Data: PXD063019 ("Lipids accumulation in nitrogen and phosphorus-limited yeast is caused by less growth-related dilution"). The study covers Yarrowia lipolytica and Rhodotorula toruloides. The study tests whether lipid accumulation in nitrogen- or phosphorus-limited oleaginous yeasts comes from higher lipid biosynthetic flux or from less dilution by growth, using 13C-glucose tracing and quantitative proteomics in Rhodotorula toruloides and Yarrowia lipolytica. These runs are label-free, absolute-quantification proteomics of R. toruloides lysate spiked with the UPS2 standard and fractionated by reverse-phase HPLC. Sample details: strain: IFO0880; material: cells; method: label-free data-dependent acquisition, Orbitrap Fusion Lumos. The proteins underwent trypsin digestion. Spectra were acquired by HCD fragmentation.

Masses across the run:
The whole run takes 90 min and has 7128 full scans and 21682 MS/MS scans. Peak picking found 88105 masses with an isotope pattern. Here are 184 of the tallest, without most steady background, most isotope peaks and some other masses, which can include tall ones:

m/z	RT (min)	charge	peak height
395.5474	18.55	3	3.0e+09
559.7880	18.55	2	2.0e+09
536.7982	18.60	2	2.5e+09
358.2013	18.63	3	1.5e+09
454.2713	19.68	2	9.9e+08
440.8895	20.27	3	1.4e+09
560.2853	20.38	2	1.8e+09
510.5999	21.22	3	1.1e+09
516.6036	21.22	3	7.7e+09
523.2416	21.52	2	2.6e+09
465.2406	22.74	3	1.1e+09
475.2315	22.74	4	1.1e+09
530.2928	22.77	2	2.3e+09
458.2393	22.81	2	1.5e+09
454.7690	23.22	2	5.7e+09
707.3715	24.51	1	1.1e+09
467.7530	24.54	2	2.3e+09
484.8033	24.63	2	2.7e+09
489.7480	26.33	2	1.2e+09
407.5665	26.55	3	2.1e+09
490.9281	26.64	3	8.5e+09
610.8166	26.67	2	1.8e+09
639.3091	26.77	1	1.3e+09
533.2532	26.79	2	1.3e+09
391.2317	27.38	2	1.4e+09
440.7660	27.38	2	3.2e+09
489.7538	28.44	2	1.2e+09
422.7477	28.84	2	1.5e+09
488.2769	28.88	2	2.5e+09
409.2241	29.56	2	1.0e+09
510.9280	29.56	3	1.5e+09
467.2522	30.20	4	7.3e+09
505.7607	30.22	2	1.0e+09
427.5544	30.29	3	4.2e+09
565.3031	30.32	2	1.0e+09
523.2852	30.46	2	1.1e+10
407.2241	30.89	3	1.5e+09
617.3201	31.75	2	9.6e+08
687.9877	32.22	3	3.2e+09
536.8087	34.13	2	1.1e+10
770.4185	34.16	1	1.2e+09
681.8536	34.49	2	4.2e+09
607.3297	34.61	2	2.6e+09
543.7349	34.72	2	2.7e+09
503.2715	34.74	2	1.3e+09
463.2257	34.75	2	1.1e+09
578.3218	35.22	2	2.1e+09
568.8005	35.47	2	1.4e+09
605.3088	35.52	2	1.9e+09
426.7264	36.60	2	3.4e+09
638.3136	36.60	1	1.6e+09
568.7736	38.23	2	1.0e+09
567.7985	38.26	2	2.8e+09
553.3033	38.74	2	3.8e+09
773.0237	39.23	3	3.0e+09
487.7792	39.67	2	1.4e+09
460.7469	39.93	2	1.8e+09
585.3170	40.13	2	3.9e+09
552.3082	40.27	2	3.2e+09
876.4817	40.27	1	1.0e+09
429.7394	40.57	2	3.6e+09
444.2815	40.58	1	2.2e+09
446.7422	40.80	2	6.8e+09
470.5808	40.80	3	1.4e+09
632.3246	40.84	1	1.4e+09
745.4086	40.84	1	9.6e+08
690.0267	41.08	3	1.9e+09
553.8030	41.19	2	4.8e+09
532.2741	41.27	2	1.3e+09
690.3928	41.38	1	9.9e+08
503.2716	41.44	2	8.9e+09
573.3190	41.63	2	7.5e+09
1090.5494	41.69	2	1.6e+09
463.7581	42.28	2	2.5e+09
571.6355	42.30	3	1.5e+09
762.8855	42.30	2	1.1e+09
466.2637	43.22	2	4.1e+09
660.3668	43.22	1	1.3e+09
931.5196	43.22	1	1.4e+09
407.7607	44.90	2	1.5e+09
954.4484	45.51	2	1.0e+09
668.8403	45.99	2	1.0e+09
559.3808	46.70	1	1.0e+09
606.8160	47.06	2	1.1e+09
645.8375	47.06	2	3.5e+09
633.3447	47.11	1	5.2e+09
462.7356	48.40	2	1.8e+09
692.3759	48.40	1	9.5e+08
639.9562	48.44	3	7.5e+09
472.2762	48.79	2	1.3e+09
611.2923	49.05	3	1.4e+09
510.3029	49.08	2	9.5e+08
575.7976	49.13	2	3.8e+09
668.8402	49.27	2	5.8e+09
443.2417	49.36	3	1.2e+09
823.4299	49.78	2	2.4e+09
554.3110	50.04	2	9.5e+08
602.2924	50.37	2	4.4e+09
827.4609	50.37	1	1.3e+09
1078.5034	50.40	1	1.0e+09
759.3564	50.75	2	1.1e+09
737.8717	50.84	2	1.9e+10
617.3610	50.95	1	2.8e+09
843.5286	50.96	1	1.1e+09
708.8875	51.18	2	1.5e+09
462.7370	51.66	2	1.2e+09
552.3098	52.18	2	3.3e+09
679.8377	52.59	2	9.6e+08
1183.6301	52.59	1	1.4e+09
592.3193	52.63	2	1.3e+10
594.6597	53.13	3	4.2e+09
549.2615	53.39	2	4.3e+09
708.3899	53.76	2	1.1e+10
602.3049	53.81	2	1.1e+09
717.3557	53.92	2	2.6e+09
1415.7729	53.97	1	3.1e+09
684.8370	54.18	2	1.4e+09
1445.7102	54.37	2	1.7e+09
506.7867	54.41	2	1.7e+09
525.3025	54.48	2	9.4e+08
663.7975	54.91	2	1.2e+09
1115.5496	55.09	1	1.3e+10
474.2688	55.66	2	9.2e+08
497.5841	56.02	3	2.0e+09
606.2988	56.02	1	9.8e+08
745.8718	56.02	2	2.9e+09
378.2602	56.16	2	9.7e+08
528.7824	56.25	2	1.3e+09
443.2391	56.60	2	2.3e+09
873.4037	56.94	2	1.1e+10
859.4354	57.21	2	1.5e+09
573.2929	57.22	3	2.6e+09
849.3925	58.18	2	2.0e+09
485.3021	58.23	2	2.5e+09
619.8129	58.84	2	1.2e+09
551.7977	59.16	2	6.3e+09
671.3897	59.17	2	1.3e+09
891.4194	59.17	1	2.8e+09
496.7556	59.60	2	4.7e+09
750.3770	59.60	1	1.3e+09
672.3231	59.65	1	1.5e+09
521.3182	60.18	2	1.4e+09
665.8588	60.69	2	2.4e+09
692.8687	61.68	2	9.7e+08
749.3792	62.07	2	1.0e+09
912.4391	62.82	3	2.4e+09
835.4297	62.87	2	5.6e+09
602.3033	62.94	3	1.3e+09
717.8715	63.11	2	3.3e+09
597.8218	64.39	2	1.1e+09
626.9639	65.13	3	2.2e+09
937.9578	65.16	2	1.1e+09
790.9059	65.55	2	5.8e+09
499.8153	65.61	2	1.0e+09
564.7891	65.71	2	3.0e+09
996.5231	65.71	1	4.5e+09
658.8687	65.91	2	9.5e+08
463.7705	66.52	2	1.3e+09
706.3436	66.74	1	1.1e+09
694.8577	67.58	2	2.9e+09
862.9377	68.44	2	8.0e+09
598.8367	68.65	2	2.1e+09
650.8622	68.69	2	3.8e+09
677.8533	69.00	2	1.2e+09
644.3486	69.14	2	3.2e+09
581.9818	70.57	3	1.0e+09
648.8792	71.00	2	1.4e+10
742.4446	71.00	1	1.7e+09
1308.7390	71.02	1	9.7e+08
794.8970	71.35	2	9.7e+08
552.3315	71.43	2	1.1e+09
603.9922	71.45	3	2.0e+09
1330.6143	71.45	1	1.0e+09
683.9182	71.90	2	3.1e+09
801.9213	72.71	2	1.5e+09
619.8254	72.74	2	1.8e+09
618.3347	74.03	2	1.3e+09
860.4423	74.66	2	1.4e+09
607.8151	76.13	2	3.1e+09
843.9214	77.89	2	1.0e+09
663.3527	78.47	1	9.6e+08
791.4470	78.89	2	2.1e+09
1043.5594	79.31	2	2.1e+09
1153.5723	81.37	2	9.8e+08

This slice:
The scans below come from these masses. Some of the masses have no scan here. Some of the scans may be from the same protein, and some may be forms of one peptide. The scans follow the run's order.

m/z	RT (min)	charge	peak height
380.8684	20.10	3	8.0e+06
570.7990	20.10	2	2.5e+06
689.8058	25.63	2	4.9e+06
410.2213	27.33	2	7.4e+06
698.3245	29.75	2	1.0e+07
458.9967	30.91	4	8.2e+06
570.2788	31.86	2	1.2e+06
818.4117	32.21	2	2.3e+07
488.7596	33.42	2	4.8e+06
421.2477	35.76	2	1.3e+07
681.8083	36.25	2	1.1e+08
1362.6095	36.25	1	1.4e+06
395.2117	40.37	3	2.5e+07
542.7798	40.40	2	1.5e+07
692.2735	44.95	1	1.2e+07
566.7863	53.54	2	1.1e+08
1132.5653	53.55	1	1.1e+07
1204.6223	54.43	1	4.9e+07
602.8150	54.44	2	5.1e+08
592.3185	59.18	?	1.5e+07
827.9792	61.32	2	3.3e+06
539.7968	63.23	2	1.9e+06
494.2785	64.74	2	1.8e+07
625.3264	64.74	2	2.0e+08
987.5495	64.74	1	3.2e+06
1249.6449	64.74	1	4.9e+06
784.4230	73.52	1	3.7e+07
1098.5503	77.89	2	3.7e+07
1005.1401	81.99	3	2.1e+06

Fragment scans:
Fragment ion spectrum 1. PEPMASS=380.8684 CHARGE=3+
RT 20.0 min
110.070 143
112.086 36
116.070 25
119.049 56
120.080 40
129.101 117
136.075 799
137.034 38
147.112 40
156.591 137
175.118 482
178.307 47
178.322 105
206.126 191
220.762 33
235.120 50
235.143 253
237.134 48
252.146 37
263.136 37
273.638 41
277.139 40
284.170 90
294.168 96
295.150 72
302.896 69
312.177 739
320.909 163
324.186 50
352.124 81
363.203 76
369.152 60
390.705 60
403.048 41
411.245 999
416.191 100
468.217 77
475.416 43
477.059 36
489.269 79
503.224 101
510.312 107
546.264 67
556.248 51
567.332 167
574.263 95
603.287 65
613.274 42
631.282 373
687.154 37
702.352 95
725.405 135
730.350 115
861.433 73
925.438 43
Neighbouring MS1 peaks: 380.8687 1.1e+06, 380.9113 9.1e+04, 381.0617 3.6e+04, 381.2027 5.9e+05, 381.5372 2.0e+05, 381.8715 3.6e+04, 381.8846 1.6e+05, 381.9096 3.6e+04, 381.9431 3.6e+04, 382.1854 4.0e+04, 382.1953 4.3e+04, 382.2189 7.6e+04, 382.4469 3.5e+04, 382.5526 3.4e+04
Top candidate: YVH[+15.9949]SAGVVHR [0.90]
Protein: Mitogen-activated protein kinase (AAT19DRAFT_10580, A0A061BG05)
Assigned peaks: 110.070 -> H immonium, 112.086 -> R-NH3 immonium, 136.075 -> Y immonium, 156.591 -> y2²⁺, 175.118 -> y1, 206.126 -> y3²⁺, 235.143 -> a2, 237.134 -> int VH, 263.136 -> b2, 284.170 -> y5²⁺, 294.168 -> y2-H2O, 295.150 -> y2-NH3, 312.177 -> y2, 363.203 -> y7²⁺, 369.152 -> int H[+15.9949]SAG, 411.245 -> y3, 416.191 -> b3, 489.269 -> y9²⁺, 503.224 -> b4, 510.312 -> y4, 546.264 -> a5, 556.248 -> b5-H2O, 567.332 -> y5, 574.263 -> b5, 603.287 -> a6, 613.274 -> b6-H2O, 631.282 -> b6, 702.352 -> a7, 725.405 -> y7, 730.350 -> b7, 861.433 -> y8-NH3

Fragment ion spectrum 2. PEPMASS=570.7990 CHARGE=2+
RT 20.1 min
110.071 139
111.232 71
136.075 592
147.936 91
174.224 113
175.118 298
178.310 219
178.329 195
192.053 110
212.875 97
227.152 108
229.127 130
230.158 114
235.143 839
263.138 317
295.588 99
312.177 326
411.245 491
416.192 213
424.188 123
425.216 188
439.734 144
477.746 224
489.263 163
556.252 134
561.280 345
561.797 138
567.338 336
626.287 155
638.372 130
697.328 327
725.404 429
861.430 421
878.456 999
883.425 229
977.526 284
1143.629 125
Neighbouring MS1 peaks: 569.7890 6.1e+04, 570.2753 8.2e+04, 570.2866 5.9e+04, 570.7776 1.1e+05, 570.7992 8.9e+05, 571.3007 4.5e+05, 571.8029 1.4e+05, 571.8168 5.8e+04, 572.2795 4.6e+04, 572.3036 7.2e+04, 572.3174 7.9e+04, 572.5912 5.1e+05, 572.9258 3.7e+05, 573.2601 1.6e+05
Same neutral mass as scan 1, at another charge and at about the same time. The peaks in common include that scan's b2, b3, y1, y2, y3, y5, y7 and y9²⁺.
Top candidate: YVH[+15.9949]SAGVVHR [0.90]
Protein: Mitogen-activated protein kinase (AAT19DRAFT_10580, A0A061BG05)
Assigned peaks: 110.071 -> H immonium, 136.075 -> Y immonium, 175.118 -> y1, 235.143 -> a2, 263.138 -> b2, 312.177 -> y2, 411.245 -> y3, 416.192 -> b3, 439.734 -> y8²⁺, 489.263 -> y9²⁺, 556.252 -> b5-H2O, 561.797 -> p-H2O²⁺, 567.338 -> y5, 638.372 -> y6, 725.404 -> y7, 861.430 -> y8-NH3, 878.456 -> y8, 977.526 -> y9

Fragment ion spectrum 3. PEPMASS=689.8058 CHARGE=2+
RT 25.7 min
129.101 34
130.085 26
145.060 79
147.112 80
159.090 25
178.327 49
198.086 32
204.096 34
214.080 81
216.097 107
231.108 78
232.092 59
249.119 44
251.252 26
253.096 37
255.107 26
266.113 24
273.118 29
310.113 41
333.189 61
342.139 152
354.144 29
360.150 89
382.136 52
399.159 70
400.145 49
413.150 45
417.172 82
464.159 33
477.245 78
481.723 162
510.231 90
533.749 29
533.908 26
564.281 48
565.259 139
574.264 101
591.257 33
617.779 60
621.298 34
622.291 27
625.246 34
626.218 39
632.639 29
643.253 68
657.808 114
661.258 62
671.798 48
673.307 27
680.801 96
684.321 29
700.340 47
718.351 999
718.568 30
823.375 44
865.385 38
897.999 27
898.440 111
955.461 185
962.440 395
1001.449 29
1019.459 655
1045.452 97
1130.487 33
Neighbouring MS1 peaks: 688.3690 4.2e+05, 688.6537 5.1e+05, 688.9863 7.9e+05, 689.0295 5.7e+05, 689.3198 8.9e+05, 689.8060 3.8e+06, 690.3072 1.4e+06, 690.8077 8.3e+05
Top candidate: SGSQGPM[+15.9949]PGSGSWK [0.99]
Protein: BY PROTMAP: gi|472586391|gb|EMS23919.1| bud emergence protein 1 [Rhodosporidium toruloides NP11] gi|647397521|emb|CDR40593.1| RHTO0S05e05248g1_1 [Rhodosporidium toruloides] (FGENESH: predicted gene_6.327, A0A0K3CCR1)
Assigned peaks: 129.101 -> y1-H2O, 130.085 -> y1-NH3, 145.060 -> b2, 147.112 -> y1, 159.090 -> W immonium, 198.086 -> int SQ-H2O, 204.096 -> a3, 214.080 -> b3-H2O, 216.097 -> int SQ, 232.092 -> b3, 255.107 -> int GSQ-H2O, 273.118 -> int GSQ, 333.189 -> y2, 342.139 -> b4-H2O, 360.150 -> b4, 399.159 -> b5-H2O, 400.145 -> b5-NH3, 417.172 -> b5, 477.245 -> y4, 481.723 -> y9²⁺, 510.231 -> y10²⁺, 564.281 -> y5, 565.259 -> y11-H2O²⁺, 574.264 -> y11²⁺, 617.779 -> y12²⁺, 621.298 -> y6, 643.253 -> b7-H2O, 657.808 -> p-CH4SO²⁺, 661.258 -> b7, 680.801 -> p-H2O²⁺, 700.340 -> y7-H2O, 718.351 -> y7, 865.385 -> y8, 898.440 -> y9-CH4SO, 955.461 -> y10-CH4SO, 962.440 -> y9, 1001.449 -> y10-H2O, 1019.459 -> y10, 1130.487 -> y11-NH3

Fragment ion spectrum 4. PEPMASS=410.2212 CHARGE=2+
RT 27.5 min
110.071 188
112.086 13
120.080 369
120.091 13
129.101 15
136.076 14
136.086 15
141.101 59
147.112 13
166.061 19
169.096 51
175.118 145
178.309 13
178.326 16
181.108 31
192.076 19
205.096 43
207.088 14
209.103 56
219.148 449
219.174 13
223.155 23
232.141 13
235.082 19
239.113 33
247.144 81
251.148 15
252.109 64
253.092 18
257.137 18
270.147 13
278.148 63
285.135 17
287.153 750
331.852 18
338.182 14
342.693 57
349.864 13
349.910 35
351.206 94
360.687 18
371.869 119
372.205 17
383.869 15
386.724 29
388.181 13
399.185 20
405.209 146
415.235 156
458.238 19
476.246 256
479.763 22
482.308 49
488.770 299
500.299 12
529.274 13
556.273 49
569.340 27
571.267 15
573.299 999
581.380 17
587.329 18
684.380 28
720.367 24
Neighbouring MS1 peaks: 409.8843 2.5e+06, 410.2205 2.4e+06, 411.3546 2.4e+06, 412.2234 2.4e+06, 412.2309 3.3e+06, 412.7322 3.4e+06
Top candidate: VFPATER [0.98]
Protein: Proteasome subunit beta (AAT19DRAFT_13129, A0A061AVP2)
Assigned peaks: 112.086 -> R-NH3 immonium, 120.080 -> F immonium, 141.101 -> int PA-CO, 169.096 -> int PA, 175.118 -> y1, 219.148 -> a2, 247.144 -> b2, 270.147 -> int PAT, 278.148 -> y5-H2O²⁺, 287.153 -> y5²⁺, 360.687 -> y6²⁺, 388.181 -> y3-NH3, 399.185 -> int PATE, 405.209 -> y3, 415.235 -> b4, 458.238 -> y4-H2O, 476.246 -> y4, 556.273 -> y5-NH3, 573.299 -> y5, 720.367 -> y6

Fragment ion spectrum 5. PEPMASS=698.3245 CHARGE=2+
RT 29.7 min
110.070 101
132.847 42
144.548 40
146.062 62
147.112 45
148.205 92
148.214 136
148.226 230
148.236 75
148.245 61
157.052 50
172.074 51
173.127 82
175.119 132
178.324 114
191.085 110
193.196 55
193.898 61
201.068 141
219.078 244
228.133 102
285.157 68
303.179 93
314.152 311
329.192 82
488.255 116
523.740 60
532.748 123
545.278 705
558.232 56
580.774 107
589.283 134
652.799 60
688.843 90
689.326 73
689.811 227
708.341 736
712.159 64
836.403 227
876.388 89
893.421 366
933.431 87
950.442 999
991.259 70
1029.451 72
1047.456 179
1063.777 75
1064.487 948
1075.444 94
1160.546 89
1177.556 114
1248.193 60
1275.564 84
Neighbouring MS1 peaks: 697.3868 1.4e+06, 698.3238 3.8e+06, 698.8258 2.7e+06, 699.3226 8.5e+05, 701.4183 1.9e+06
Top candidate: MSLNGGQYGGQQR [0.99]
Protein: BY PROTMAP: gi|472586391|gb|EMS23919.1| bud emergence protein 1 [Rhodosporidium toruloides NP11] gi|647397521|emb|CDR40593.1| RHTO0S05e05248g1_1 [Rhodosporidium toruloides] (FGENESH: predicted gene_6.327, A0A0K3CCR1)
Assigned peaks: 175.119 -> y1, 191.085 -> a2, 201.068 -> b2-H2O, 219.078 -> b2, 228.133 -> int LN, 285.157 -> int LNG, 303.179 -> y2, 314.152 -> b3-H2O, 488.255 -> y4, 532.748 -> y10²⁺, 545.278 -> y5, 580.774 -> y11-NH3²⁺, 589.283 -> y11²⁺, 689.326 -> p-H2O²⁺, 689.811 -> p-NH3²⁺, 708.341 -> y6, 836.403 -> y7, 876.388 -> y8-NH3, 893.421 -> y8, 933.431 -> y9-NH3, 950.442 -> y9, 1047.456 -> y10-NH3, 1064.487 -> y10, 1075.444 -> b11-H2O, 1160.546 -> y11-NH3, 1177.556 -> y11

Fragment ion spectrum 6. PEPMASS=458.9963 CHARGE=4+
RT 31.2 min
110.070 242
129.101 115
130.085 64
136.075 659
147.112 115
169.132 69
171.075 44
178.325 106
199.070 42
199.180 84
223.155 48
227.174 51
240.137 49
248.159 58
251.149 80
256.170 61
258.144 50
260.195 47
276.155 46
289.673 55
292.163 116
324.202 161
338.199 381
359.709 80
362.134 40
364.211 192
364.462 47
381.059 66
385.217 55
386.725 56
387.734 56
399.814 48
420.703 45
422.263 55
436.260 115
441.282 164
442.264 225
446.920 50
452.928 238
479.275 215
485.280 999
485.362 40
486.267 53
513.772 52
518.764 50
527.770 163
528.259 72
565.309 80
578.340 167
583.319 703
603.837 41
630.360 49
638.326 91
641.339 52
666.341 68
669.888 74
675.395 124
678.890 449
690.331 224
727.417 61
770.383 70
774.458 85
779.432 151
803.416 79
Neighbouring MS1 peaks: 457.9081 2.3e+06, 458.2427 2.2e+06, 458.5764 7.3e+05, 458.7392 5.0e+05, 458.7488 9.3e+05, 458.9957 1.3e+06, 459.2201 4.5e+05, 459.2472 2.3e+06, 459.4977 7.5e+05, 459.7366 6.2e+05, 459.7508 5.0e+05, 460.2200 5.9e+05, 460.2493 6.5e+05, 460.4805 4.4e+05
Top candidate: ESYPPQRPVPVPTHTK [0.99]
Protein: BY PROTMAP: gi|472581993|gb|EMS19701.1| putative regulator of cell polarity [Rhodosporidium toruloides NP11] gi|647395042|emb|CDR36278.1| RHTO0S01e18140g1_1 [Rhodosporidium toruloides] (FGENESH: predicted gene_1.819, A0A0K3C7X9)
Assigned peaks: 110.070 -> H immonium, 129.101 -> y1-H2O, 130.085 -> y1-NH3, 136.075 -> Y immonium, 147.112 -> y1, 199.070 -> b2-H2O, 248.159 -> y2, 292.163 -> y5²⁺, 362.134 -> b3-H2O, 364.211 -> y13⁴⁺, 364.462 -> y13⁴⁺ isotope, 385.217 -> y3, 420.703 -> b7-H2O²⁺, 452.928 -> y12³⁺, 479.275 -> y9-H2O²⁺, 485.280 -> y13³⁺, 486.267 -> y4, 518.764 -> b9-H2O²⁺, 527.770 -> b9²⁺, 565.309 -> y5-H2O, 578.340 -> int PQRPV, 583.319 -> y5, 630.360 -> y11²⁺, 669.888 -> y12-H2O²⁺, 675.395 -> int PPQRPV, 678.890 -> y12²⁺, 727.417 -> y13²⁺, 779.432 -> y7

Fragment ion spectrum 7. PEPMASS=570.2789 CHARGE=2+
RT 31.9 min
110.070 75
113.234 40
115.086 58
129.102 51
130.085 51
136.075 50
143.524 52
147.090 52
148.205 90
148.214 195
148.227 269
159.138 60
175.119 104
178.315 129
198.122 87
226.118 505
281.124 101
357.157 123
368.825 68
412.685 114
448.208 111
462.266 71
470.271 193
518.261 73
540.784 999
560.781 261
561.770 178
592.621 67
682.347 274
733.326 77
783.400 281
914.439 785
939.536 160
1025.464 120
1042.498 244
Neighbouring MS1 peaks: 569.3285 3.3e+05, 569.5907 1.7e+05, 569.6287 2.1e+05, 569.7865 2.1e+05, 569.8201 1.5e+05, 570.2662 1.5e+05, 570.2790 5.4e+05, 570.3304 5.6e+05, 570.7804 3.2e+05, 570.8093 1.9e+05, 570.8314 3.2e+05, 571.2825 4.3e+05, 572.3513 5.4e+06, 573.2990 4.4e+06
Top candidate: PQMTGYVSTR [0.99]
Protein: Mitogen-activated protein kinase (AAT19DRAFT_10580, A0A061BG05)
Assigned peaks: 136.075 -> Y immonium, 175.119 -> y1, 198.122 -> a2, 226.118 -> b2, 357.157 -> b3, 462.266 -> y4, 561.770 -> p-NH3²⁺, 682.347 -> y6, 783.400 -> y7, 914.439 -> y8, 1025.464 -> y9-NH3, 1042.498 -> y9

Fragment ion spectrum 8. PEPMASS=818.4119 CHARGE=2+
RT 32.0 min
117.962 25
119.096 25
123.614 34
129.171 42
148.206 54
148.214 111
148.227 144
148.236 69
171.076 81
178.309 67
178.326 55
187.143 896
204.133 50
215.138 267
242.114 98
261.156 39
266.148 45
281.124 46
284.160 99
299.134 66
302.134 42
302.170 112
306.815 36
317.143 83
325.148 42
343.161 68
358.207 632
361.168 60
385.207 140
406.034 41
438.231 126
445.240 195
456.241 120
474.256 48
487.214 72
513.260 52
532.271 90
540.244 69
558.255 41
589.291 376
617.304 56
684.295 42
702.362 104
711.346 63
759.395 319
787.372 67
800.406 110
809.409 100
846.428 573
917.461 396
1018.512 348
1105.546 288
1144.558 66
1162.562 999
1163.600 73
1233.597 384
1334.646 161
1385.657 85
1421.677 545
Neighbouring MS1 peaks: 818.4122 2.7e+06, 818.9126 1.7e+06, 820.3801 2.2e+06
Top candidate: TISTAGSTASGLGSSPGGK [0.99]
Protein: non-specific serine/threonine protein kinase (FGENESH: predicted gene_2.335, A0A0K3C9W8)
Assigned peaks: 187.143 -> a2, 204.133 -> y2, 215.138 -> b2, 242.114 -> int SPG, 261.156 -> y3, 284.160 -> b3-H2O, 299.134 -> int SPGG, 302.170 -> b3, 317.143 -> int STAG, 358.207 -> y4, 385.207 -> b4-H2O, 445.240 -> y5, 456.241 -> b5-H2O, 474.256 -> b5, 513.260 -> b6-H2O, 532.271 -> y6, 589.291 -> y7, 617.304 -> y15²⁺, 711.346 -> y17²⁺, 759.395 -> y9, 809.409 -> p-H2O²⁺, 846.428 -> y10, 917.461 -> y11, 1018.512 -> y12, 1105.546 -> y13, 1144.558 -> y14-H2O, 1162.562 -> y14, 1233.597 -> y15, 1334.646 -> y16, 1421.677 -> y17

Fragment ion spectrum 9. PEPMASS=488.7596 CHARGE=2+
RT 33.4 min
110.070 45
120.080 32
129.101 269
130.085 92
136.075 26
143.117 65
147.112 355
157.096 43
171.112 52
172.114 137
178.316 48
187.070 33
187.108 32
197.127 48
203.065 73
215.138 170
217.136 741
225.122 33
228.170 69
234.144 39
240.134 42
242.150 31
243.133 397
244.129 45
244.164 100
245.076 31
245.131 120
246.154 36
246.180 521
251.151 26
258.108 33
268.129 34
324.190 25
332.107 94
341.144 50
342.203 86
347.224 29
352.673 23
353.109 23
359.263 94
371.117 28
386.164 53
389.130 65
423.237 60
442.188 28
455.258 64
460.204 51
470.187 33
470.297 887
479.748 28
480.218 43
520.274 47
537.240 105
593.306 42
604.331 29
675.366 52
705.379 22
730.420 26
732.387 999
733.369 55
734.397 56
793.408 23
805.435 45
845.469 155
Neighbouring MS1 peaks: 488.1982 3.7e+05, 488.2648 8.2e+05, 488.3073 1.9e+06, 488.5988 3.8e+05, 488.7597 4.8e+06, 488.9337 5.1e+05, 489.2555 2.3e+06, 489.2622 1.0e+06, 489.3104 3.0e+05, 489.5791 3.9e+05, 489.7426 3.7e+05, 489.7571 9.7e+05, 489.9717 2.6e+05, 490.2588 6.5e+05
Top candidate: MIGAEQISK [0.99]
Protein: BY PROTMAP: gi|472588379|gb|EMS25851.1| D-3-phosphoglycerate dehydrogenase [Rhodosporidium toruloides NP11] gi|647396169|emb|CDR38192.1| RHTO0S03e05512g1_1 [Rhodosporidium toruloides] (FGENESH: predicted gene_1.640, A0A0K3C567)
Assigned peaks: 129.101 -> y1-H2O, 130.085 -> y1-NH3, 147.112 -> y1, 217.136 -> a2, 234.144 -> y2, 242.150 -> int IGA, 245.131 -> b2, 258.108 -> int GAE, 347.224 -> y3, 386.164 -> int GAEQ, 423.237 -> y8²⁺, 479.748 -> p-H2O²⁺, 604.331 -> y5, 675.366 -> y6, 732.387 -> y7, 845.469 -> y8

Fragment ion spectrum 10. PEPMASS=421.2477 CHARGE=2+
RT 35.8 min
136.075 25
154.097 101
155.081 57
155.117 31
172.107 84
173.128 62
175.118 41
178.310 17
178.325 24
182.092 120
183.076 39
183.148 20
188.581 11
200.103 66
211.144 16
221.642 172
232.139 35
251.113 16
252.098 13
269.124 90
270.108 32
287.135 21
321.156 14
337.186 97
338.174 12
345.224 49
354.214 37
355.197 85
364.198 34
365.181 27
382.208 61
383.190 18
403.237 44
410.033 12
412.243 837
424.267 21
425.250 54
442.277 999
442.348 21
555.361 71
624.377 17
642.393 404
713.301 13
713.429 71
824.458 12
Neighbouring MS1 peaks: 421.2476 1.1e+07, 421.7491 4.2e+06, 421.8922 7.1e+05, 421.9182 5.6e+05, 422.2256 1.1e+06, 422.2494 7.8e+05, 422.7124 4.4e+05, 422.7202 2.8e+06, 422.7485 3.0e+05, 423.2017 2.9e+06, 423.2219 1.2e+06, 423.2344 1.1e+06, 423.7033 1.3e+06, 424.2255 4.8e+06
Top candidate: QASIPLGR [0.99]
Protein: BY PROTMAP: gi|472586391|gb|EMS23919.1| bud emergence protein 1 [Rhodosporidium toruloides NP11] gi|647397521|emb|CDR40593.1| RHTO0S05e05248g1_1 [Rhodosporidium toruloides] (FGENESH: predicted gene_6.327, A0A0K3CCR1)
Assigned peaks: 172.107 -> a2, 175.118 -> y1, 182.092 -> b2-H2O, 183.076 -> b2-NH3, 183.148 -> int IP-CO, 200.103 -> b2, 211.144 -> int IP, 221.642 -> y4²⁺, 232.139 -> y2, 269.124 -> b3-H2O, 270.108 -> b3-NH3, 287.135 -> b3, 345.224 -> y3, 382.208 -> b4-H2O, 383.190 -> b4-NH3, 412.243 -> p-H2O²⁺, 424.267 -> y4-H2O, 425.250 -> y4-NH3, 442.277 -> y4, 555.361 -> y5, 624.377 -> y6-H2O, 642.393 -> y6, 713.429 -> y7

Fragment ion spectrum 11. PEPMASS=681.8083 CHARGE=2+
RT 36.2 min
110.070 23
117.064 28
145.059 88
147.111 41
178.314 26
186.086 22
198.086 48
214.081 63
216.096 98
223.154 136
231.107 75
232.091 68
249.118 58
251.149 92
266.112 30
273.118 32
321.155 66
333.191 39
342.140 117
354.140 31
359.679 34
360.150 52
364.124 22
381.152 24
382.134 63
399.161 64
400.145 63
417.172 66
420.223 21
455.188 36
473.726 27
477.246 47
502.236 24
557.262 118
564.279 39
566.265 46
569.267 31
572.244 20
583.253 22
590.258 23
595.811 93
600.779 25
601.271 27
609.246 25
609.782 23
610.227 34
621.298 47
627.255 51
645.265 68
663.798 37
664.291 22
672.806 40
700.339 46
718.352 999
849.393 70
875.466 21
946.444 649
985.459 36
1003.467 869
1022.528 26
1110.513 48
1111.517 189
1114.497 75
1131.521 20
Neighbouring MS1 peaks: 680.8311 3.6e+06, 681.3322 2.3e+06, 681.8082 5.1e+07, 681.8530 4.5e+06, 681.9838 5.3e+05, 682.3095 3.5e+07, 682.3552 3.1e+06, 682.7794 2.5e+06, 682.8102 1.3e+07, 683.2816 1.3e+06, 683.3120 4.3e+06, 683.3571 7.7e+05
Compared with scan 3, this peptide measures about 15.99 Da lighter. Shared peaks include that scan's b4, b5, y1, y2, y4, y5, y6 and y7. Shifted by that mass, divided by the ion's charge: that scan's b7 to 645.265, y8 to 849.393, y9 to 946.444, y9²⁺ to 473.726, y10 to 1003.467.
Top candidate: SGSQGPMPGSGSWK [0.99]
Protein: BY PROTMAP: gi|472586391|gb|EMS23919.1| bud emergence protein 1 [Rhodosporidium toruloides NP11] gi|647397521|emb|CDR40593.1| RHTO0S05e05248g1_1 [Rhodosporidium toruloides] (FGENESH: predicted gene_6.327, A0A0K3CCR1)
Assigned peaks: 117.064 -> a2, 145.059 -> b2, 147.111 -> y1, 186.086 -> int QG, 198.086 -> int SQ-H2O, 214.081 -> b3-H2O, 216.096 -> int SQ, 232.091 -> b3, 273.118 -> int GSQ, 333.191 -> y2, 342.140 -> b4-H2O, 359.679 -> y7²⁺, 360.150 -> b4, 399.161 -> b5-H2O, 400.145 -> b5-NH3, 417.172 -> b5, 420.223 -> y3, 473.726 -> y9²⁺, 477.246 -> y4, 502.236 -> y10²⁺, 557.262 -> y11-H2O²⁺, 564.279 -> y5, 566.265 -> y11²⁺, 572.244 -> int PGSGSW, 600.779 -> y12-H2O²⁺, 601.271 -> y12-NH3²⁺, 609.782 -> y12²⁺, 621.298 -> y6, 627.255 -> b7-H2O, 645.265 -> b7, 672.806 -> p-H2O²⁺, 700.339 -> y7-H2O, 718.352 -> y7, 849.393 -> y8, 946.444 -> y9, 985.459 -> y10-H2O, 1003.467 -> y10, 1114.497 -> y11-NH3, 1131.521 -> y11

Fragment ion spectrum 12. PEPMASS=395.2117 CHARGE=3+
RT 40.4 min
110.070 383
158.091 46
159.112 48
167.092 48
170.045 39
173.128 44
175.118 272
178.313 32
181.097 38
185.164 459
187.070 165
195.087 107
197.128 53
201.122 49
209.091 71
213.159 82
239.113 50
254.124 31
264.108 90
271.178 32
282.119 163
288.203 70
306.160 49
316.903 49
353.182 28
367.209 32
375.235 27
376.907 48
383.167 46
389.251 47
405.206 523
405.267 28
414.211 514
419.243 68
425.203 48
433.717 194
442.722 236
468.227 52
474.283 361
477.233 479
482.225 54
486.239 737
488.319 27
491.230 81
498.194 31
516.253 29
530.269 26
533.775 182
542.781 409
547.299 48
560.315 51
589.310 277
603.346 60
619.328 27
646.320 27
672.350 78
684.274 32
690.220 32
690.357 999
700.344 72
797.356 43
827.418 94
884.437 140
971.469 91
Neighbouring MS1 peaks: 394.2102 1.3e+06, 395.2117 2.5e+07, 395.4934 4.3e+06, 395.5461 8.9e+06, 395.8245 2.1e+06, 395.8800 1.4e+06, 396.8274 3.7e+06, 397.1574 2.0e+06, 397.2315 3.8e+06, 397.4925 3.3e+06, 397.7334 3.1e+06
Top candidate: VLSGHTDWIR [0.99]
Protein: Protein transporter SEC13 (FGENESH: predicted gene_9.227, A0A0K3CKP6)
Assigned peaks: 110.070 -> H immonium, 158.091 -> y1-NH3, 167.092 -> int GH-CO, 173.128 -> int LS-CO, 175.118 -> y1, 185.164 -> a2, 195.087 -> int GH, 201.122 -> int LS, 213.159 -> b2, 239.113 -> int HT, 264.108 -> int SGH-H2O, 271.178 -> y2-NH3, 282.119 -> int SGH, 288.203 -> y2, 383.167 -> int SGHT, 405.206 -> y6-H2O²⁺, 414.211 -> y6²⁺, 433.717 -> y7-H2O²⁺, 442.722 -> y7²⁺, 474.283 -> y3, 477.233 -> y8-H2O²⁺, 486.239 -> y8²⁺, 533.775 -> y9-H2O²⁺, 542.781 -> y9²⁺, 589.310 -> y4, 672.350 -> y5-H2O, 690.357 -> y5, 827.418 -> y6, 884.437 -> y7, 971.469 -> y8

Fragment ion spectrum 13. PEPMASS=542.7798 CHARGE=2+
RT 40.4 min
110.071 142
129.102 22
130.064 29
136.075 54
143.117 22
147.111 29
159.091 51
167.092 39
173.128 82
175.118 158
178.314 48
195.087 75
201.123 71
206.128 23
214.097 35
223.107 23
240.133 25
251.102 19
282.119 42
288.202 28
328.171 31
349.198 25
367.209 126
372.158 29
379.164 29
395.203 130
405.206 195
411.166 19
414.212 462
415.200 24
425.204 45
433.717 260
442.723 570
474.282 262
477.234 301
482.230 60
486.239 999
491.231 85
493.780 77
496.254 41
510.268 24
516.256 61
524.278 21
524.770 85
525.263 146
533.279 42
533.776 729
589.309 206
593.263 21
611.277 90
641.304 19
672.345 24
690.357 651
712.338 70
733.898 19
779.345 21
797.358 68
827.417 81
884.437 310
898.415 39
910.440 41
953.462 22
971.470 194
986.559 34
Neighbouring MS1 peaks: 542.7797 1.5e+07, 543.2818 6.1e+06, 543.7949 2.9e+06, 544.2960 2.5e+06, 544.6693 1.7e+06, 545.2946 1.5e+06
Compared with scan 12, the neutral mass is about 99.07 Da lighter. The two peak together, so the shorter may have broken off the longer in the ion source. Recurring here: that scan's y4, y5, y6, y6²⁺, y7, y7²⁺, y8 and y8²⁺.
Top candidate: LSGHTDWIR [0.99]
Protein: Protein transporter SEC13 (FGENESH: predicted gene_9.227, A0A0K3CKP6)
Assigned peaks: 110.071 -> H immonium, 159.091 -> W immonium, 167.092 -> int GH-CO, 173.128 -> a2, 175.118 -> y1, 195.087 -> int GH, 201.123 -> b2, 240.133 -> b3-H2O, 282.119 -> int SGH, 288.202 -> y2, 367.209 -> a4, 395.203 -> b4, 405.206 -> y6-H2O²⁺, 411.166 -> int GHTD, 414.212 -> y6²⁺, 415.200 -> int DWI, 433.717 -> y7-H2O²⁺, 442.723 -> y7²⁺, 474.282 -> y3, 477.234 -> y8-H2O²⁺, 486.239 -> y8²⁺, 496.254 -> b5, 533.776 -> p-H2O²⁺, 589.309 -> y4, 593.263 -> b6-H2O, 611.277 -> b6, 672.345 -> y5-H2O, 690.357 -> y5, 779.345 -> b7-H2O, 797.358 -> b7, 827.417 -> y6, 884.437 -> y7, 910.440 -> b8, 953.462 -> y8-H2O, 971.470 -> y8

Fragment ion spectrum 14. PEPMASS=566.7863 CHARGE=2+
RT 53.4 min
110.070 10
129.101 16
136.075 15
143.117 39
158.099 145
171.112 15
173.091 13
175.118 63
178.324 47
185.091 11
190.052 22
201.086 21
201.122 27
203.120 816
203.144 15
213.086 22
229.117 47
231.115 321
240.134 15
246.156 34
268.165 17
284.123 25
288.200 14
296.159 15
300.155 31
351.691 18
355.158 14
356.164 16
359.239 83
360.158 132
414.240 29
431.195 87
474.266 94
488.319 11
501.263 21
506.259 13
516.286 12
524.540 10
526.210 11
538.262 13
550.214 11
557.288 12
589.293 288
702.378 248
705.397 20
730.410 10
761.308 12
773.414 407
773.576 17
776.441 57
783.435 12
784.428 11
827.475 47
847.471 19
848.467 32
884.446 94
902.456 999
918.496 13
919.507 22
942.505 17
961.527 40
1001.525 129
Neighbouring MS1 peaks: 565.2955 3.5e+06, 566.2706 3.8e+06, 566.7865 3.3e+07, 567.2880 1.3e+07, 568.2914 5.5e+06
Top candidate: MVEAIDDLAR [0.99]
Protein: BY PROTMAP: gi|472586126|gb|EMS23654.1| Legume-like lectin [Rhodosporidium toruloides NP11] gi|647397790|emb|CDR41054.1| RHTO0S05e11254g1_1 [Rhodosporidium toruloides] (FGENESH: predicted gene_12.327, A0A0K3CSZ4)
Assigned peaks: 173.091 -> int EA-CO, 175.118 -> y1, 201.086 -> int EA, 201.122 -> int VE-CO, 203.120 -> a2, 229.117 -> int VE, 231.115 -> b2, 246.156 -> y2, 300.155 -> int VEA, 351.691 -> y6²⁺, 359.239 -> y3, 360.158 -> b3, 431.195 -> b4, 474.266 -> y4, 501.263 -> y9²⁺, 589.293 -> y5, 702.378 -> y6, 773.414 -> y7, 884.446 -> y8-H2O, 902.456 -> y8, 1001.525 -> y9

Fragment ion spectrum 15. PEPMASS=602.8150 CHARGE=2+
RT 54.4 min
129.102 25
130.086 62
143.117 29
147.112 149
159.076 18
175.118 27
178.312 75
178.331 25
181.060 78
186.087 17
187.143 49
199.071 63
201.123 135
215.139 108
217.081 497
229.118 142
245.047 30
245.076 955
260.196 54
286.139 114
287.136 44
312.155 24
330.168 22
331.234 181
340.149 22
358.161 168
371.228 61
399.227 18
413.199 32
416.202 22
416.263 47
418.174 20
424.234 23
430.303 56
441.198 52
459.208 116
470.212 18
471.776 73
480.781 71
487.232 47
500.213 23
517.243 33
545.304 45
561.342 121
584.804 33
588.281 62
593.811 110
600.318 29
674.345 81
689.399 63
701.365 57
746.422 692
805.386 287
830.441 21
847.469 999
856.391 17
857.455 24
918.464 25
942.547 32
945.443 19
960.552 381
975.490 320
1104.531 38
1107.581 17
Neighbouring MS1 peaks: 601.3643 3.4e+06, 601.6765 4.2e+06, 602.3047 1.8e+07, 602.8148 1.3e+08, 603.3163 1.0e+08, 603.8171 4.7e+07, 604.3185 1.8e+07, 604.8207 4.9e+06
Top candidate: DELTGQMVAIK [0.99]
Protein: Mitogen-activated protein kinase (AAT19DRAFT_10580, A0A061BG05)
Assigned peaks: 129.102 -> y1-H2O, 130.086 -> y1-NH3, 147.112 -> y1, 159.076 -> int TG, 186.087 -> int GQ, 187.143 -> int LT-CO, 215.139 -> int LT, 217.081 -> a2, 245.076 -> b2, 260.196 -> y2, 287.136 -> int TGQ, 330.168 -> a3, 331.234 -> y3, 340.149 -> b3-H2O, 358.161 -> b3, 418.174 -> int TGQM, 424.234 -> y8²⁺, 430.303 -> y4, 441.198 -> b4-H2O, 459.208 -> b4, 471.776 -> y9-H2O²⁺, 480.781 -> y9²⁺, 545.304 -> y10²⁺, 561.342 -> y5, 593.811 -> p-H2O²⁺, 689.399 -> y6, 746.422 -> y7, 830.441 -> y8-NH3, 847.469 -> y8, 856.391 -> b8-H2O, 942.547 -> y9-H2O, 945.443 -> b9, 960.552 -> y9

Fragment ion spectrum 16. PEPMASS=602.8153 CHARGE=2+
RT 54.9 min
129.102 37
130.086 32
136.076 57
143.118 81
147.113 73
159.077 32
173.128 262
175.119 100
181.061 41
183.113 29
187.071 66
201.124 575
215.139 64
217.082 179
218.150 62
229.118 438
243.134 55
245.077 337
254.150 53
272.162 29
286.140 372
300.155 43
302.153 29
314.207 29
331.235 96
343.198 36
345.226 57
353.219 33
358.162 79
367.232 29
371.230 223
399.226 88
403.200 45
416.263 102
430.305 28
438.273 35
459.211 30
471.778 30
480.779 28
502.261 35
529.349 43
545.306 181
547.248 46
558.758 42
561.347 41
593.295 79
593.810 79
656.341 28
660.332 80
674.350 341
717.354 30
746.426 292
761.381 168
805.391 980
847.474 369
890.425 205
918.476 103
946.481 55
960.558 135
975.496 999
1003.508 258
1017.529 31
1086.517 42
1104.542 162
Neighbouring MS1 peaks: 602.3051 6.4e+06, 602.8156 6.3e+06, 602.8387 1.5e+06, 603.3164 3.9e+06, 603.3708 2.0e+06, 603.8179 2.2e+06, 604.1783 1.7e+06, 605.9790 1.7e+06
Same precursor as scan 15. Recurring here: that scan's y3, y4, y5, y7, y8, y9, y9²⁺ and y10²⁺.
Top candidate: DELTGQMVAIK [0.98]
Protein: Mitogen-activated protein kinase (AAT19DRAFT_10580, A0A061BG05)
Assigned peaks: 129.102 -> y1-H2O, 130.086 -> y1-NH3, 147.113 -> y1, 217.082 -> a2, 245.077 -> b2, 254.150 -> int LTG-H2O, 272.162 -> int LTG, 302.153 -> int MVA, 314.207 -> y3-NH3, 331.235 -> y3, 358.162 -> b3, 430.305 -> y4, 459.211 -> b4, 471.778 -> y9-H2O²⁺, 480.779 -> y9²⁺, 545.306 -> y10²⁺, 561.347 -> y5, 593.810 -> p-H2O²⁺, 746.426 -> y7, 847.474 -> y8, 960.558 -> y9

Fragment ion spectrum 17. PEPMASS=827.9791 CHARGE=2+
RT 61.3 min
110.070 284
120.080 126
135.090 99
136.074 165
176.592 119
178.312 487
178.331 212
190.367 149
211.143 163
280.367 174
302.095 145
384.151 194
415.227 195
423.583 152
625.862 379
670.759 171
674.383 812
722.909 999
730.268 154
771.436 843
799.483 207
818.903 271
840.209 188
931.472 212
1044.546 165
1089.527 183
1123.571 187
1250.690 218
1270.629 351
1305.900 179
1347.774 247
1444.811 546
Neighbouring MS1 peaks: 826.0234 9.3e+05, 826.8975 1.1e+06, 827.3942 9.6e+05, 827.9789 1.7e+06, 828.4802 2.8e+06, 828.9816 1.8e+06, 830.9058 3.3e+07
Top candidate: IPPPPPTASGVLLPNGK [0.90]
Protein: BY PROTMAP: gi|472581993|gb|EMS19701.1| putative regulator of cell polarity [Rhodosporidium toruloides NP11] gi|647395042|emb|CDR36278.1| RHTO0S01e18140g1_1 [Rhodosporidium toruloides] (FGENESH: predicted gene_1.819, A0A0K3C7X9)
Assigned peaks: 211.143 -> b2, 415.227 -> y4, 625.862 -> y13²⁺, 674.383 -> y14²⁺, 722.909 -> y15²⁺, 771.436 -> b8, 1250.690 -> y13, 1347.774 -> y14, 1444.811 -> y15

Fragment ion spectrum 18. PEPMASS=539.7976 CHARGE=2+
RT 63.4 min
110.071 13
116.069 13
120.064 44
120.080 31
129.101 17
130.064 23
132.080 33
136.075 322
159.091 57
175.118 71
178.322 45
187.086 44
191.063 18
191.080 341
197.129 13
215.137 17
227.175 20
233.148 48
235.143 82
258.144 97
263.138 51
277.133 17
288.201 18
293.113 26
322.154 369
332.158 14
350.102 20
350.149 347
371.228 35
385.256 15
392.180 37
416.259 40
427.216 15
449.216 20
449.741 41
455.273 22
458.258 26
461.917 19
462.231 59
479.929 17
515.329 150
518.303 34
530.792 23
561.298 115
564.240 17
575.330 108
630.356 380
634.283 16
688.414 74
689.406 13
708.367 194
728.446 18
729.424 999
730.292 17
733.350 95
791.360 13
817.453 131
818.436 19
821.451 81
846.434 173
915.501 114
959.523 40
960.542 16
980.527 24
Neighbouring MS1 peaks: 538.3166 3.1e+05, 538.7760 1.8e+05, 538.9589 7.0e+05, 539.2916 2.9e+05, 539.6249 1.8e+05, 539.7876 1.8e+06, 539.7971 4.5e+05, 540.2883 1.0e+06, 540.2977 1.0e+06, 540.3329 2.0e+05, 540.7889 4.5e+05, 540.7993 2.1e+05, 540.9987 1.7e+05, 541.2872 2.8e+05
Top candidate: SGLLFVATDR [0.90]
Protein: Phosphoribosylaminoimidazole-succinocarboxamide synthase (FGENESH: predicted gene_1.763, A0A0K3C8G2)
Assigned peaks: 120.080 -> F immonium, 175.118 -> y1, 258.144 -> b3, 371.228 -> b4, 462.231 -> y4, 530.792 -> p-H2O²⁺, 561.298 -> y5, 708.367 -> y6, 821.451 -> y7

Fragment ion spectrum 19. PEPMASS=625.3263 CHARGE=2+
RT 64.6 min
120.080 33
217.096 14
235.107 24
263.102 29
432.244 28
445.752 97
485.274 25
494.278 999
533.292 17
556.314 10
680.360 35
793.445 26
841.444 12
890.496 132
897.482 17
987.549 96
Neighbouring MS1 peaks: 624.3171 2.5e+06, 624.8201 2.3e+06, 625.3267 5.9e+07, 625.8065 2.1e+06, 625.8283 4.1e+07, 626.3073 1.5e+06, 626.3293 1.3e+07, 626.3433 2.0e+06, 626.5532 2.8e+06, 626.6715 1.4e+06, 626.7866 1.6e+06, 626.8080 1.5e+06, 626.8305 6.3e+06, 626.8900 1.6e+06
Top candidate: FDPPLFTPSTK [0.99]
Protein: Phosphoribosylaminoimidazole-succinocarboxamide synthase (FGENESH: predicted gene_1.763, A0A0K3C8G2)
Assigned peaks: 120.080 -> F immonium, 235.107 -> a2, 263.102 -> b2, 432.244 -> y4, 445.752 -> y8²⁺, 485.274 -> y9-H2O²⁺, 494.278 -> y9²⁺, 533.292 -> y5, 556.314 -> int PPLFT, 680.360 -> y6, 793.445 -> y7, 890.496 -> y8, 987.549 -> y9

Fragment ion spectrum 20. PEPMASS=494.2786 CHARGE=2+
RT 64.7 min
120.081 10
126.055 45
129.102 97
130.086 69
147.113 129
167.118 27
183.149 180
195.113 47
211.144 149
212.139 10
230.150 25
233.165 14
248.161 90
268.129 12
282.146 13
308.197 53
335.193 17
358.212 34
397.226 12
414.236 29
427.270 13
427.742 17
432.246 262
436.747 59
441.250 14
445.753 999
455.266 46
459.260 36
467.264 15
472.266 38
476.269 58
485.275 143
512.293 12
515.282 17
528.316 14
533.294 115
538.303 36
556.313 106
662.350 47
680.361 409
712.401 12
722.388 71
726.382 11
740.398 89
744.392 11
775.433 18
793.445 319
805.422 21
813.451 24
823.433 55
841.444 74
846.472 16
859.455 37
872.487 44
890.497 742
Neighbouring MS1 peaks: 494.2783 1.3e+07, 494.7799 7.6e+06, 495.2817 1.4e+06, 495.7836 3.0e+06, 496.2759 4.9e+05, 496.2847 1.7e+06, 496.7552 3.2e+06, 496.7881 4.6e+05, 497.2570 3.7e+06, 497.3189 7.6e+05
Against scan 19, this peptide measures about 262.10 Da lighter. The two peak together, so the shorter may have broken off the longer in the ion source. Shared peaks include that scan's y4, y5, y6, y7, y8 and y8²⁺.
Top candidate: PPLFTPSTK [0.99]
Protein: Phosphoribosylaminoimidazole-succinocarboxamide synthase (FGENESH: predicted gene_1.763, A0A0K3C8G2)
Assigned peaks: 120.081 -> F immonium, 129.102 -> y1-H2O, 130.086 -> y1-NH3, 147.113 -> y1, 167.118 -> a2, 183.149 -> int PL-CO, 195.113 -> b2, 211.144 -> int PL, 230.150 -> y2-H2O, 248.161 -> y2, 308.197 -> b3, 335.193 -> y3, 358.212 -> int PLF, 397.226 -> y7²⁺, 414.236 -> y4-H2O, 427.270 -> a4, 432.246 -> y4, 436.747 -> y8-H2O²⁺, 445.753 -> y8²⁺, 455.266 -> b4, 459.260 -> int PLFT, 485.275 -> p-H2O²⁺, 515.282 -> y5-H2O, 528.316 -> a5, 533.294 -> y5, 538.303 -> b5-H2O, 556.313 -> b5, 662.350 -> y6-H2O, 680.361 -> y6, 712.401 -> a7, 722.388 -> b7-H2O, 740.398 -> b7, 775.433 -> y7-H2O, 793.445 -> y7, 813.451 -> a8, 823.433 -> b8-H2O, 841.444 -> b8, 872.487 -> y8-H2O, 890.497 -> y8

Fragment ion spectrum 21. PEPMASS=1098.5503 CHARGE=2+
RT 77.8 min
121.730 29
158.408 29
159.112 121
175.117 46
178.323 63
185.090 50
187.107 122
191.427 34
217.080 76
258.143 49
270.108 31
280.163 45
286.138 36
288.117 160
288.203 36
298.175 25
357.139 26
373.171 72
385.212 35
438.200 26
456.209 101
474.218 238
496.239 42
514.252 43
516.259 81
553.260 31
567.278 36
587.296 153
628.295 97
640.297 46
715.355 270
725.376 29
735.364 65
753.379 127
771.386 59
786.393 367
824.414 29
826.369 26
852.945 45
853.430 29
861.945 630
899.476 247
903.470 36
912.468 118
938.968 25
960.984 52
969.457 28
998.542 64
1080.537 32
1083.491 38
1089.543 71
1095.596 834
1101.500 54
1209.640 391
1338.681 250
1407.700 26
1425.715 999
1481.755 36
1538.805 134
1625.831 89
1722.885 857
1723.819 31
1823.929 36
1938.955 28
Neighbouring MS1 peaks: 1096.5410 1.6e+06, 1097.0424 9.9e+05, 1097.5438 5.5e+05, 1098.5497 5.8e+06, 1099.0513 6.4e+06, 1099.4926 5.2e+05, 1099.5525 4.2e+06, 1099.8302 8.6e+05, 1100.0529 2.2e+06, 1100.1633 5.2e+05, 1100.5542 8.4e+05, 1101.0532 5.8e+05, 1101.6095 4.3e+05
Top candidate: SVADTPSISENPVLAQAC[+125.0477]LR [0.99]
Protein: BY PROTMAP: gi|472580858|gb|EMS18625.1| 26S proteasome regulatory subunit N5 [Rhodosporidium toruloides NP11] gi|647403496|emb|CDR49610.1| RHTO0S28e01618g1_1 [Rhodosporidium toruloides] (FGENESH: predicted gene_5.201, A0A0K3CE45)
Assigned peaks: 159.112 -> a2, 175.117 -> y1, 185.090 -> int PS, 187.107 -> b2, 217.080 -> int DT, 258.143 -> b3, 270.108 -> int ADT-H2O, 280.163 -> int PSI-H2O, 286.138 -> int VAD, 288.117 -> int ADT, 288.203 -> y2, 298.175 -> int PSI, 373.171 -> b4, 456.209 -> b5-H2O, 474.218 -> b5, 514.252 -> int PSISE, 516.259 -> y3, 553.260 -> b6-H2O, 587.296 -> y4, 628.295 -> int PSISEN, 640.297 -> b7-H2O, 715.355 -> y5, 753.379 -> b8-H2O, 771.386 -> b8, 786.393 -> y6, 852.945 -> y15-H2O²⁺, 853.430 -> y15-NH3²⁺, 861.945 -> y15²⁺, 899.476 -> y7, 903.470 -> y16-H2O²⁺, 912.468 -> y16²⁺, 960.984 -> y17-H2O²⁺, 969.457 -> b10-H2O, 998.542 -> y8, 1083.491 -> b11-H2O, 1089.543 -> p-H2O²⁺, 1095.596 -> y9, 1101.500 -> b11, 1209.640 -> y10, 1338.681 -> y11, 1407.700 -> y12-H2O, 1425.715 -> y12, 1481.755 -> b15, 1538.805 -> y13, 1625.831 -> y14, 1722.885 -> y15, 1823.929 -> y16, 1938.955 -> y17

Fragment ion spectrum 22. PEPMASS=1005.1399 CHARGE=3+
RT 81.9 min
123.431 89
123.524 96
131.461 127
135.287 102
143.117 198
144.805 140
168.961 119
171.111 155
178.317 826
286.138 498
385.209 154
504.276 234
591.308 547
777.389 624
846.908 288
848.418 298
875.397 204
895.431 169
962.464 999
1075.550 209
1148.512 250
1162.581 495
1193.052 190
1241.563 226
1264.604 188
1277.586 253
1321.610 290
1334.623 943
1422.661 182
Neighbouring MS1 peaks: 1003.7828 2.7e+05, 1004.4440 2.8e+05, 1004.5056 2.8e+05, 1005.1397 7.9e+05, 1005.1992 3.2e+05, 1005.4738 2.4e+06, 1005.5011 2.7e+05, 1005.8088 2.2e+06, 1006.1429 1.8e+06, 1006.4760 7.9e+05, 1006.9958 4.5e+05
Top candidate: AVDVFPHEPASNGPNFGDSLNAWSSELR [0.99]
Protein: BY PROTMAP: gi|472588379|gb|EMS25851.1| D-3-phosphoglycerate dehydrogenase [Rhodosporidium toruloides NP11] gi|647396169|emb|CDR38192.1| RHTO0S03e05512g1_1 [Rhodosporidium toruloides] (FGENESH: predicted gene_1.640, A0A0K3C567)
Assigned peaks: 143.117 -> a2, 171.111 -> b2, 286.138 -> b3, 385.209 -> b4, 504.276 -> y4, 591.308 -> y5, 777.389 -> y6, 846.908 -> y15²⁺, 848.418 -> y7, 875.397 -> y16²⁺, 895.431 -> b8, 962.464 -> y8, 1075.550 -> y9, 1162.581 -> y10, 1193.052 -> y22²⁺, 1241.563 -> y23²⁺, 1264.604 -> b12, 1321.610 -> b13, 1334.623 -> y12

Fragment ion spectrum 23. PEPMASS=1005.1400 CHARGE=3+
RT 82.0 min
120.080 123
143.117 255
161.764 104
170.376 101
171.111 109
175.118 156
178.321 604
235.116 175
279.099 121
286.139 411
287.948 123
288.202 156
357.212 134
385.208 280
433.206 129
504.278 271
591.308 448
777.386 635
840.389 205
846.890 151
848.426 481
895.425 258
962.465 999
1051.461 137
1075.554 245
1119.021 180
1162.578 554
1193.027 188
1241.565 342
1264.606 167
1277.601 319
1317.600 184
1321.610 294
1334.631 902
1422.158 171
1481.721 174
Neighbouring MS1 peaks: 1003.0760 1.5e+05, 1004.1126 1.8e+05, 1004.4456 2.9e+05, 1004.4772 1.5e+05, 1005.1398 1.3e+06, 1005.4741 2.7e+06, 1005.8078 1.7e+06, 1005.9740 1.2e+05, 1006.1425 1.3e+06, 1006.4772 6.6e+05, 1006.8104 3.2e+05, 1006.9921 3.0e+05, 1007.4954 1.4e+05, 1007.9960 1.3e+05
Same precursor as scan 22 and at about the same time. Recurring here: that scan's y7, y8, y9, y10, y12, y15²⁺, y22²⁺ and y23²⁺.
Top candidate: AVDVFPHEPASNGPNFGDSLNAWSSELR [0.99]
Protein: BY PROTMAP: gi|472588379|gb|EMS25851.1| D-3-phosphoglycerate dehydrogenase [Rhodosporidium toruloides NP11] gi|647396169|emb|CDR38192.1| RHTO0S03e05512g1_1 [Rhodosporidium toruloides] (FGENESH: predicted gene_1.640, A0A0K3C567)
Assigned peaks: 120.080 -> F immonium, 143.117 -> a2, 171.111 -> b2, 175.118 -> y1, 235.116 -> int PH, 286.139 -> b3, 288.202 -> y2, 357.212 -> a4, 385.208 -> b4, 504.278 -> y4, 591.308 -> y5, 777.386 -> y6, 840.389 -> b16²⁺, 846.890 -> y15²⁺, 848.426 -> y7, 895.425 -> b8, 962.465 -> y8, 1075.554 -> y9, 1119.021 -> b22²⁺, 1162.578 -> y10, 1193.027 -> y22²⁺, 1241.565 -> y23²⁺, 1264.606 -> b12, 1277.601 -> y11, 1317.600 -> y12-NH3, 1321.610 -> b13, 1334.631 -> y12, 1422.158 -> y26²⁺, 1481.721 -> y13

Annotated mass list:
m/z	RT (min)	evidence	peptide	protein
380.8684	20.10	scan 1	YVH[+15.9949]SAGVVHR	Mitogen-activated protein kinase (A0A061BG05)
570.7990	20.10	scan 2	YVH[+15.9949]SAGVVHR	Mitogen-activated protein kinase (A0A061BG05)
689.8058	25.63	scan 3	SGSQGPM[+15.9949]PGSGSWK	BY PROTMAP: gi|472586391|gb|EMS23919.1| bud emergence protein 1 [Rhodosporidium toruloides NP11] gi|647397521|emb|CDR40593.1| RHTO0S05e05248g1_1 [Rhodosporidium toruloides] (A0A0K3CCR1)
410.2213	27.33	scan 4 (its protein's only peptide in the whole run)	VFPATER	Proteasome subunit beta (A0A061AVP2) (rests on one peptide)
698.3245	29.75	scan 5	MSLNGGQYGGQQR	BY PROTMAP: gi|472586391|gb|EMS23919.1| bud emergence protein 1 [Rhodosporidium toruloides NP11] gi|647397521|emb|CDR40593.1| RHTO0S05e05248g1_1 [Rhodosporidium toruloides] (A0A0K3CCR1)
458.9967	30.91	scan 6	ESYPPQRPVPVPTHTK	BY PROTMAP: gi|472581993|gb|EMS19701.1| putative regulator of cell polarity [Rhodosporidium toruloides NP11] gi|647395042|emb|CDR36278.1| RHTO0S01e18140g1_1 [Rhodosporidium toruloides] (A0A0K3C7X9)
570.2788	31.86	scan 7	PQMTGYVSTR	Mitogen-activated protein kinase (A0A061BG05)
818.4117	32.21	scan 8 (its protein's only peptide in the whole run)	TISTAGSTASGLGSSPGGK	non-specific serine/threonine protein kinase (A0A0K3C9W8) (rests on one peptide)
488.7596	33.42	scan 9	MIGAEQISK	BY PROTMAP: gi|472588379|gb|EMS25851.1| D-3-phosphoglycerate dehydrogenase [Rhodosporidium toruloides NP11] gi|647396169|emb|CDR38192.1| RHTO0S03e05512g1_1 [Rhodosporidium toruloides] (A0A0K3C567)
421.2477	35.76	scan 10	QASIPLGR	BY PROTMAP: gi|472586391|gb|EMS23919.1| bud emergence protein 1 [Rhodosporidium toruloides NP11] gi|647397521|emb|CDR40593.1| RHTO0S05e05248g1_1 [Rhodosporidium toruloides] (A0A0K3CCR1)
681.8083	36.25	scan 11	SGSQGPMPGSGSWK	BY PROTMAP: gi|472586391|gb|EMS23919.1| bud emergence protein 1 [Rhodosporidium toruloides NP11] gi|647397521|emb|CDR40593.1| RHTO0S05e05248g1_1 [Rhodosporidium toruloides] (A0A0K3CCR1)
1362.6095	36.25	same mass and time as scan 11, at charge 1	SGSQGPMPGSGSWK	BY PROTMAP: gi|472586391|gb|EMS23919.1| bud emergence protein 1 [Rhodosporidium toruloides NP11] gi|647397521|emb|CDR40593.1| RHTO0S05e05248g1_1 [Rhodosporidium toruloides] (A0A0K3CCR1)
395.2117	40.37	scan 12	VLSGHTDWIR	Protein transporter SEC13 (A0A0K3CKP6)
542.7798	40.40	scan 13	LSGHTDWIR	Protein transporter SEC13 (A0A0K3CKP6)
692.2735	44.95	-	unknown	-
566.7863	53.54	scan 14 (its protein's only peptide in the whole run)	MVEAIDDLAR	BY PROTMAP: gi|472586126|gb|EMS23654.1| Legume-like lectin [Rhodosporidium toruloides NP11] gi|647397790|emb|CDR41054.1| RHTO0S05e11254g1_1 [Rhodosporidium toruloides] (A0A0K3CSZ4) (rests on one peptide)
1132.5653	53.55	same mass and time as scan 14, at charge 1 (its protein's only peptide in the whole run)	MVEAIDDLAR	BY PROTMAP: gi|472586126|gb|EMS23654.1| Legume-like lectin [Rhodosporidium toruloides NP11] gi|647397790|emb|CDR41054.1| RHTO0S05e11254g1_1 [Rhodosporidium toruloides] (A0A0K3CSZ4) (rests on one peptide)
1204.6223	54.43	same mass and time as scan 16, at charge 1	DELTGQMVAIK	Mitogen-activated protein kinase (A0A061BG05)
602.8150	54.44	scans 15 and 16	DELTGQMVAIK	Mitogen-activated protein kinase (A0A061BG05)
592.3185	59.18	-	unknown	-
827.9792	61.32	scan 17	IPPPPPTASGVLLPNGK	BY PROTMAP: gi|472581993|gb|EMS19701.1| putative regulator of cell polarity [Rhodosporidium toruloides NP11] gi|647395042|emb|CDR36278.1| RHTO0S01e18140g1_1 [Rhodosporidium toruloides] (A0A0K3C7X9)
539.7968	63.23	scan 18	SGLLFVATDR	Phosphoribosylaminoimidazole-succinocarboxamide synthase (A0A0K3C8G2)
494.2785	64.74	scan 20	PPLFTPSTK	Phosphoribosylaminoimidazole-succinocarboxamide synthase (A0A0K3C8G2)
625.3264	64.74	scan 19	FDPPLFTPSTK	Phosphoribosylaminoimidazole-succinocarboxamide synthase (A0A0K3C8G2)
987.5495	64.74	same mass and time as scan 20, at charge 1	PPLFTPSTK	Phosphoribosylaminoimidazole-succinocarboxamide synthase (A0A0K3C8G2)
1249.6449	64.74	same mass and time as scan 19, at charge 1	FDPPLFTPSTK	Phosphoribosylaminoimidazole-succinocarboxamide synthase (A0A0K3C8G2)
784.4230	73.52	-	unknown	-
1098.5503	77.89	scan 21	SVADTPSISENPVLAQAC[+125.0477]LR	BY PROTMAP: gi|472580858|gb|EMS18625.1| 26S proteasome regulatory subunit N5 [Rhodosporidium toruloides NP11] gi|647403496|emb|CDR49610.1| RHTO0S28e01618g1_1 [Rhodosporidium toruloides] (A0A0K3CE45)
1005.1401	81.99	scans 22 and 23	AVDVFPHEPASNGPNFGDSLNAWSSELR	BY PROTMAP: gi|472588379|gb|EMS25851.1| D-3-phosphoglycerate dehydrogenase [Rhodosporidium toruloides NP11] gi|647396169|emb|CDR38192.1| RHTO0S03e05512g1_1 [Rhodosporidium toruloides] (A0A0K3C567)

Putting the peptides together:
- Scans 1, 2, 7, 15 and 16: 3 peptides of Mitogen-activated protein kinase (AAT19DRAFT_10580, A0A061BG05). These scans cover residues 39-49, 131-140 and 168-177 of its 357 residues.
- Scans 3, 5, 10 and 11: 3 peptides of BY PROTMAP: gi|472586391|gb|EMS23919.1| bud emergence protein 1 [Rhodosporidium toruloides NP11] gi|647397521|emb|CDR40593.1| RHTO0S05e05248g1_1 [Rhodosporidium toruloides] (FGENESH: predicted gene_6.327, A0A0K3CCR1). These scans cover residues 129-142, 286-293 and 559-571 of its 703 residues.
- Scans 6 and 17: 2 peptides of BY PROTMAP: gi|472581993|gb|EMS19701.1| putative regulator of cell polarity [Rhodosporidium toruloides NP11] gi|647395042|emb|CDR36278.1| RHTO0S01e18140g1_1 [Rhodosporidium toruloides] (FGENESH: predicted gene_1.819, A0A0K3C7X9). These scans cover residues 722-738 and 959-974 of its 1088 residues.
- Scans 9, 22 and 23: 2 peptides of BY PROTMAP: gi|472588379|gb|EMS25851.1| D-3-phosphoglycerate dehydrogenase [Rhodosporidium toruloides NP11] gi|647396169|emb|CDR38192.1| RHTO0S03e05512g1_1 [Rhodosporidium toruloides] (FGENESH: predicted gene_1.640, A0A0K3C567). These scans cover residues 284-292 and 326-353 of its 483 residues.
- Scans 12 and 13: 2 peptides of Protein transporter SEC13 (FGENESH: predicted gene_9.227, A0A0K3CKP6). These scans cover residues 222-231 of its 336 residues.
- Scans 18, 19 and 20: 3 peptides of Phosphoribosylaminoimidazole-succinocarboxamide synthase (FGENESH: predicted gene_1.763, A0A0K3C8G2). These scans cover residues 31-40 and 154-164 of its 320 residues.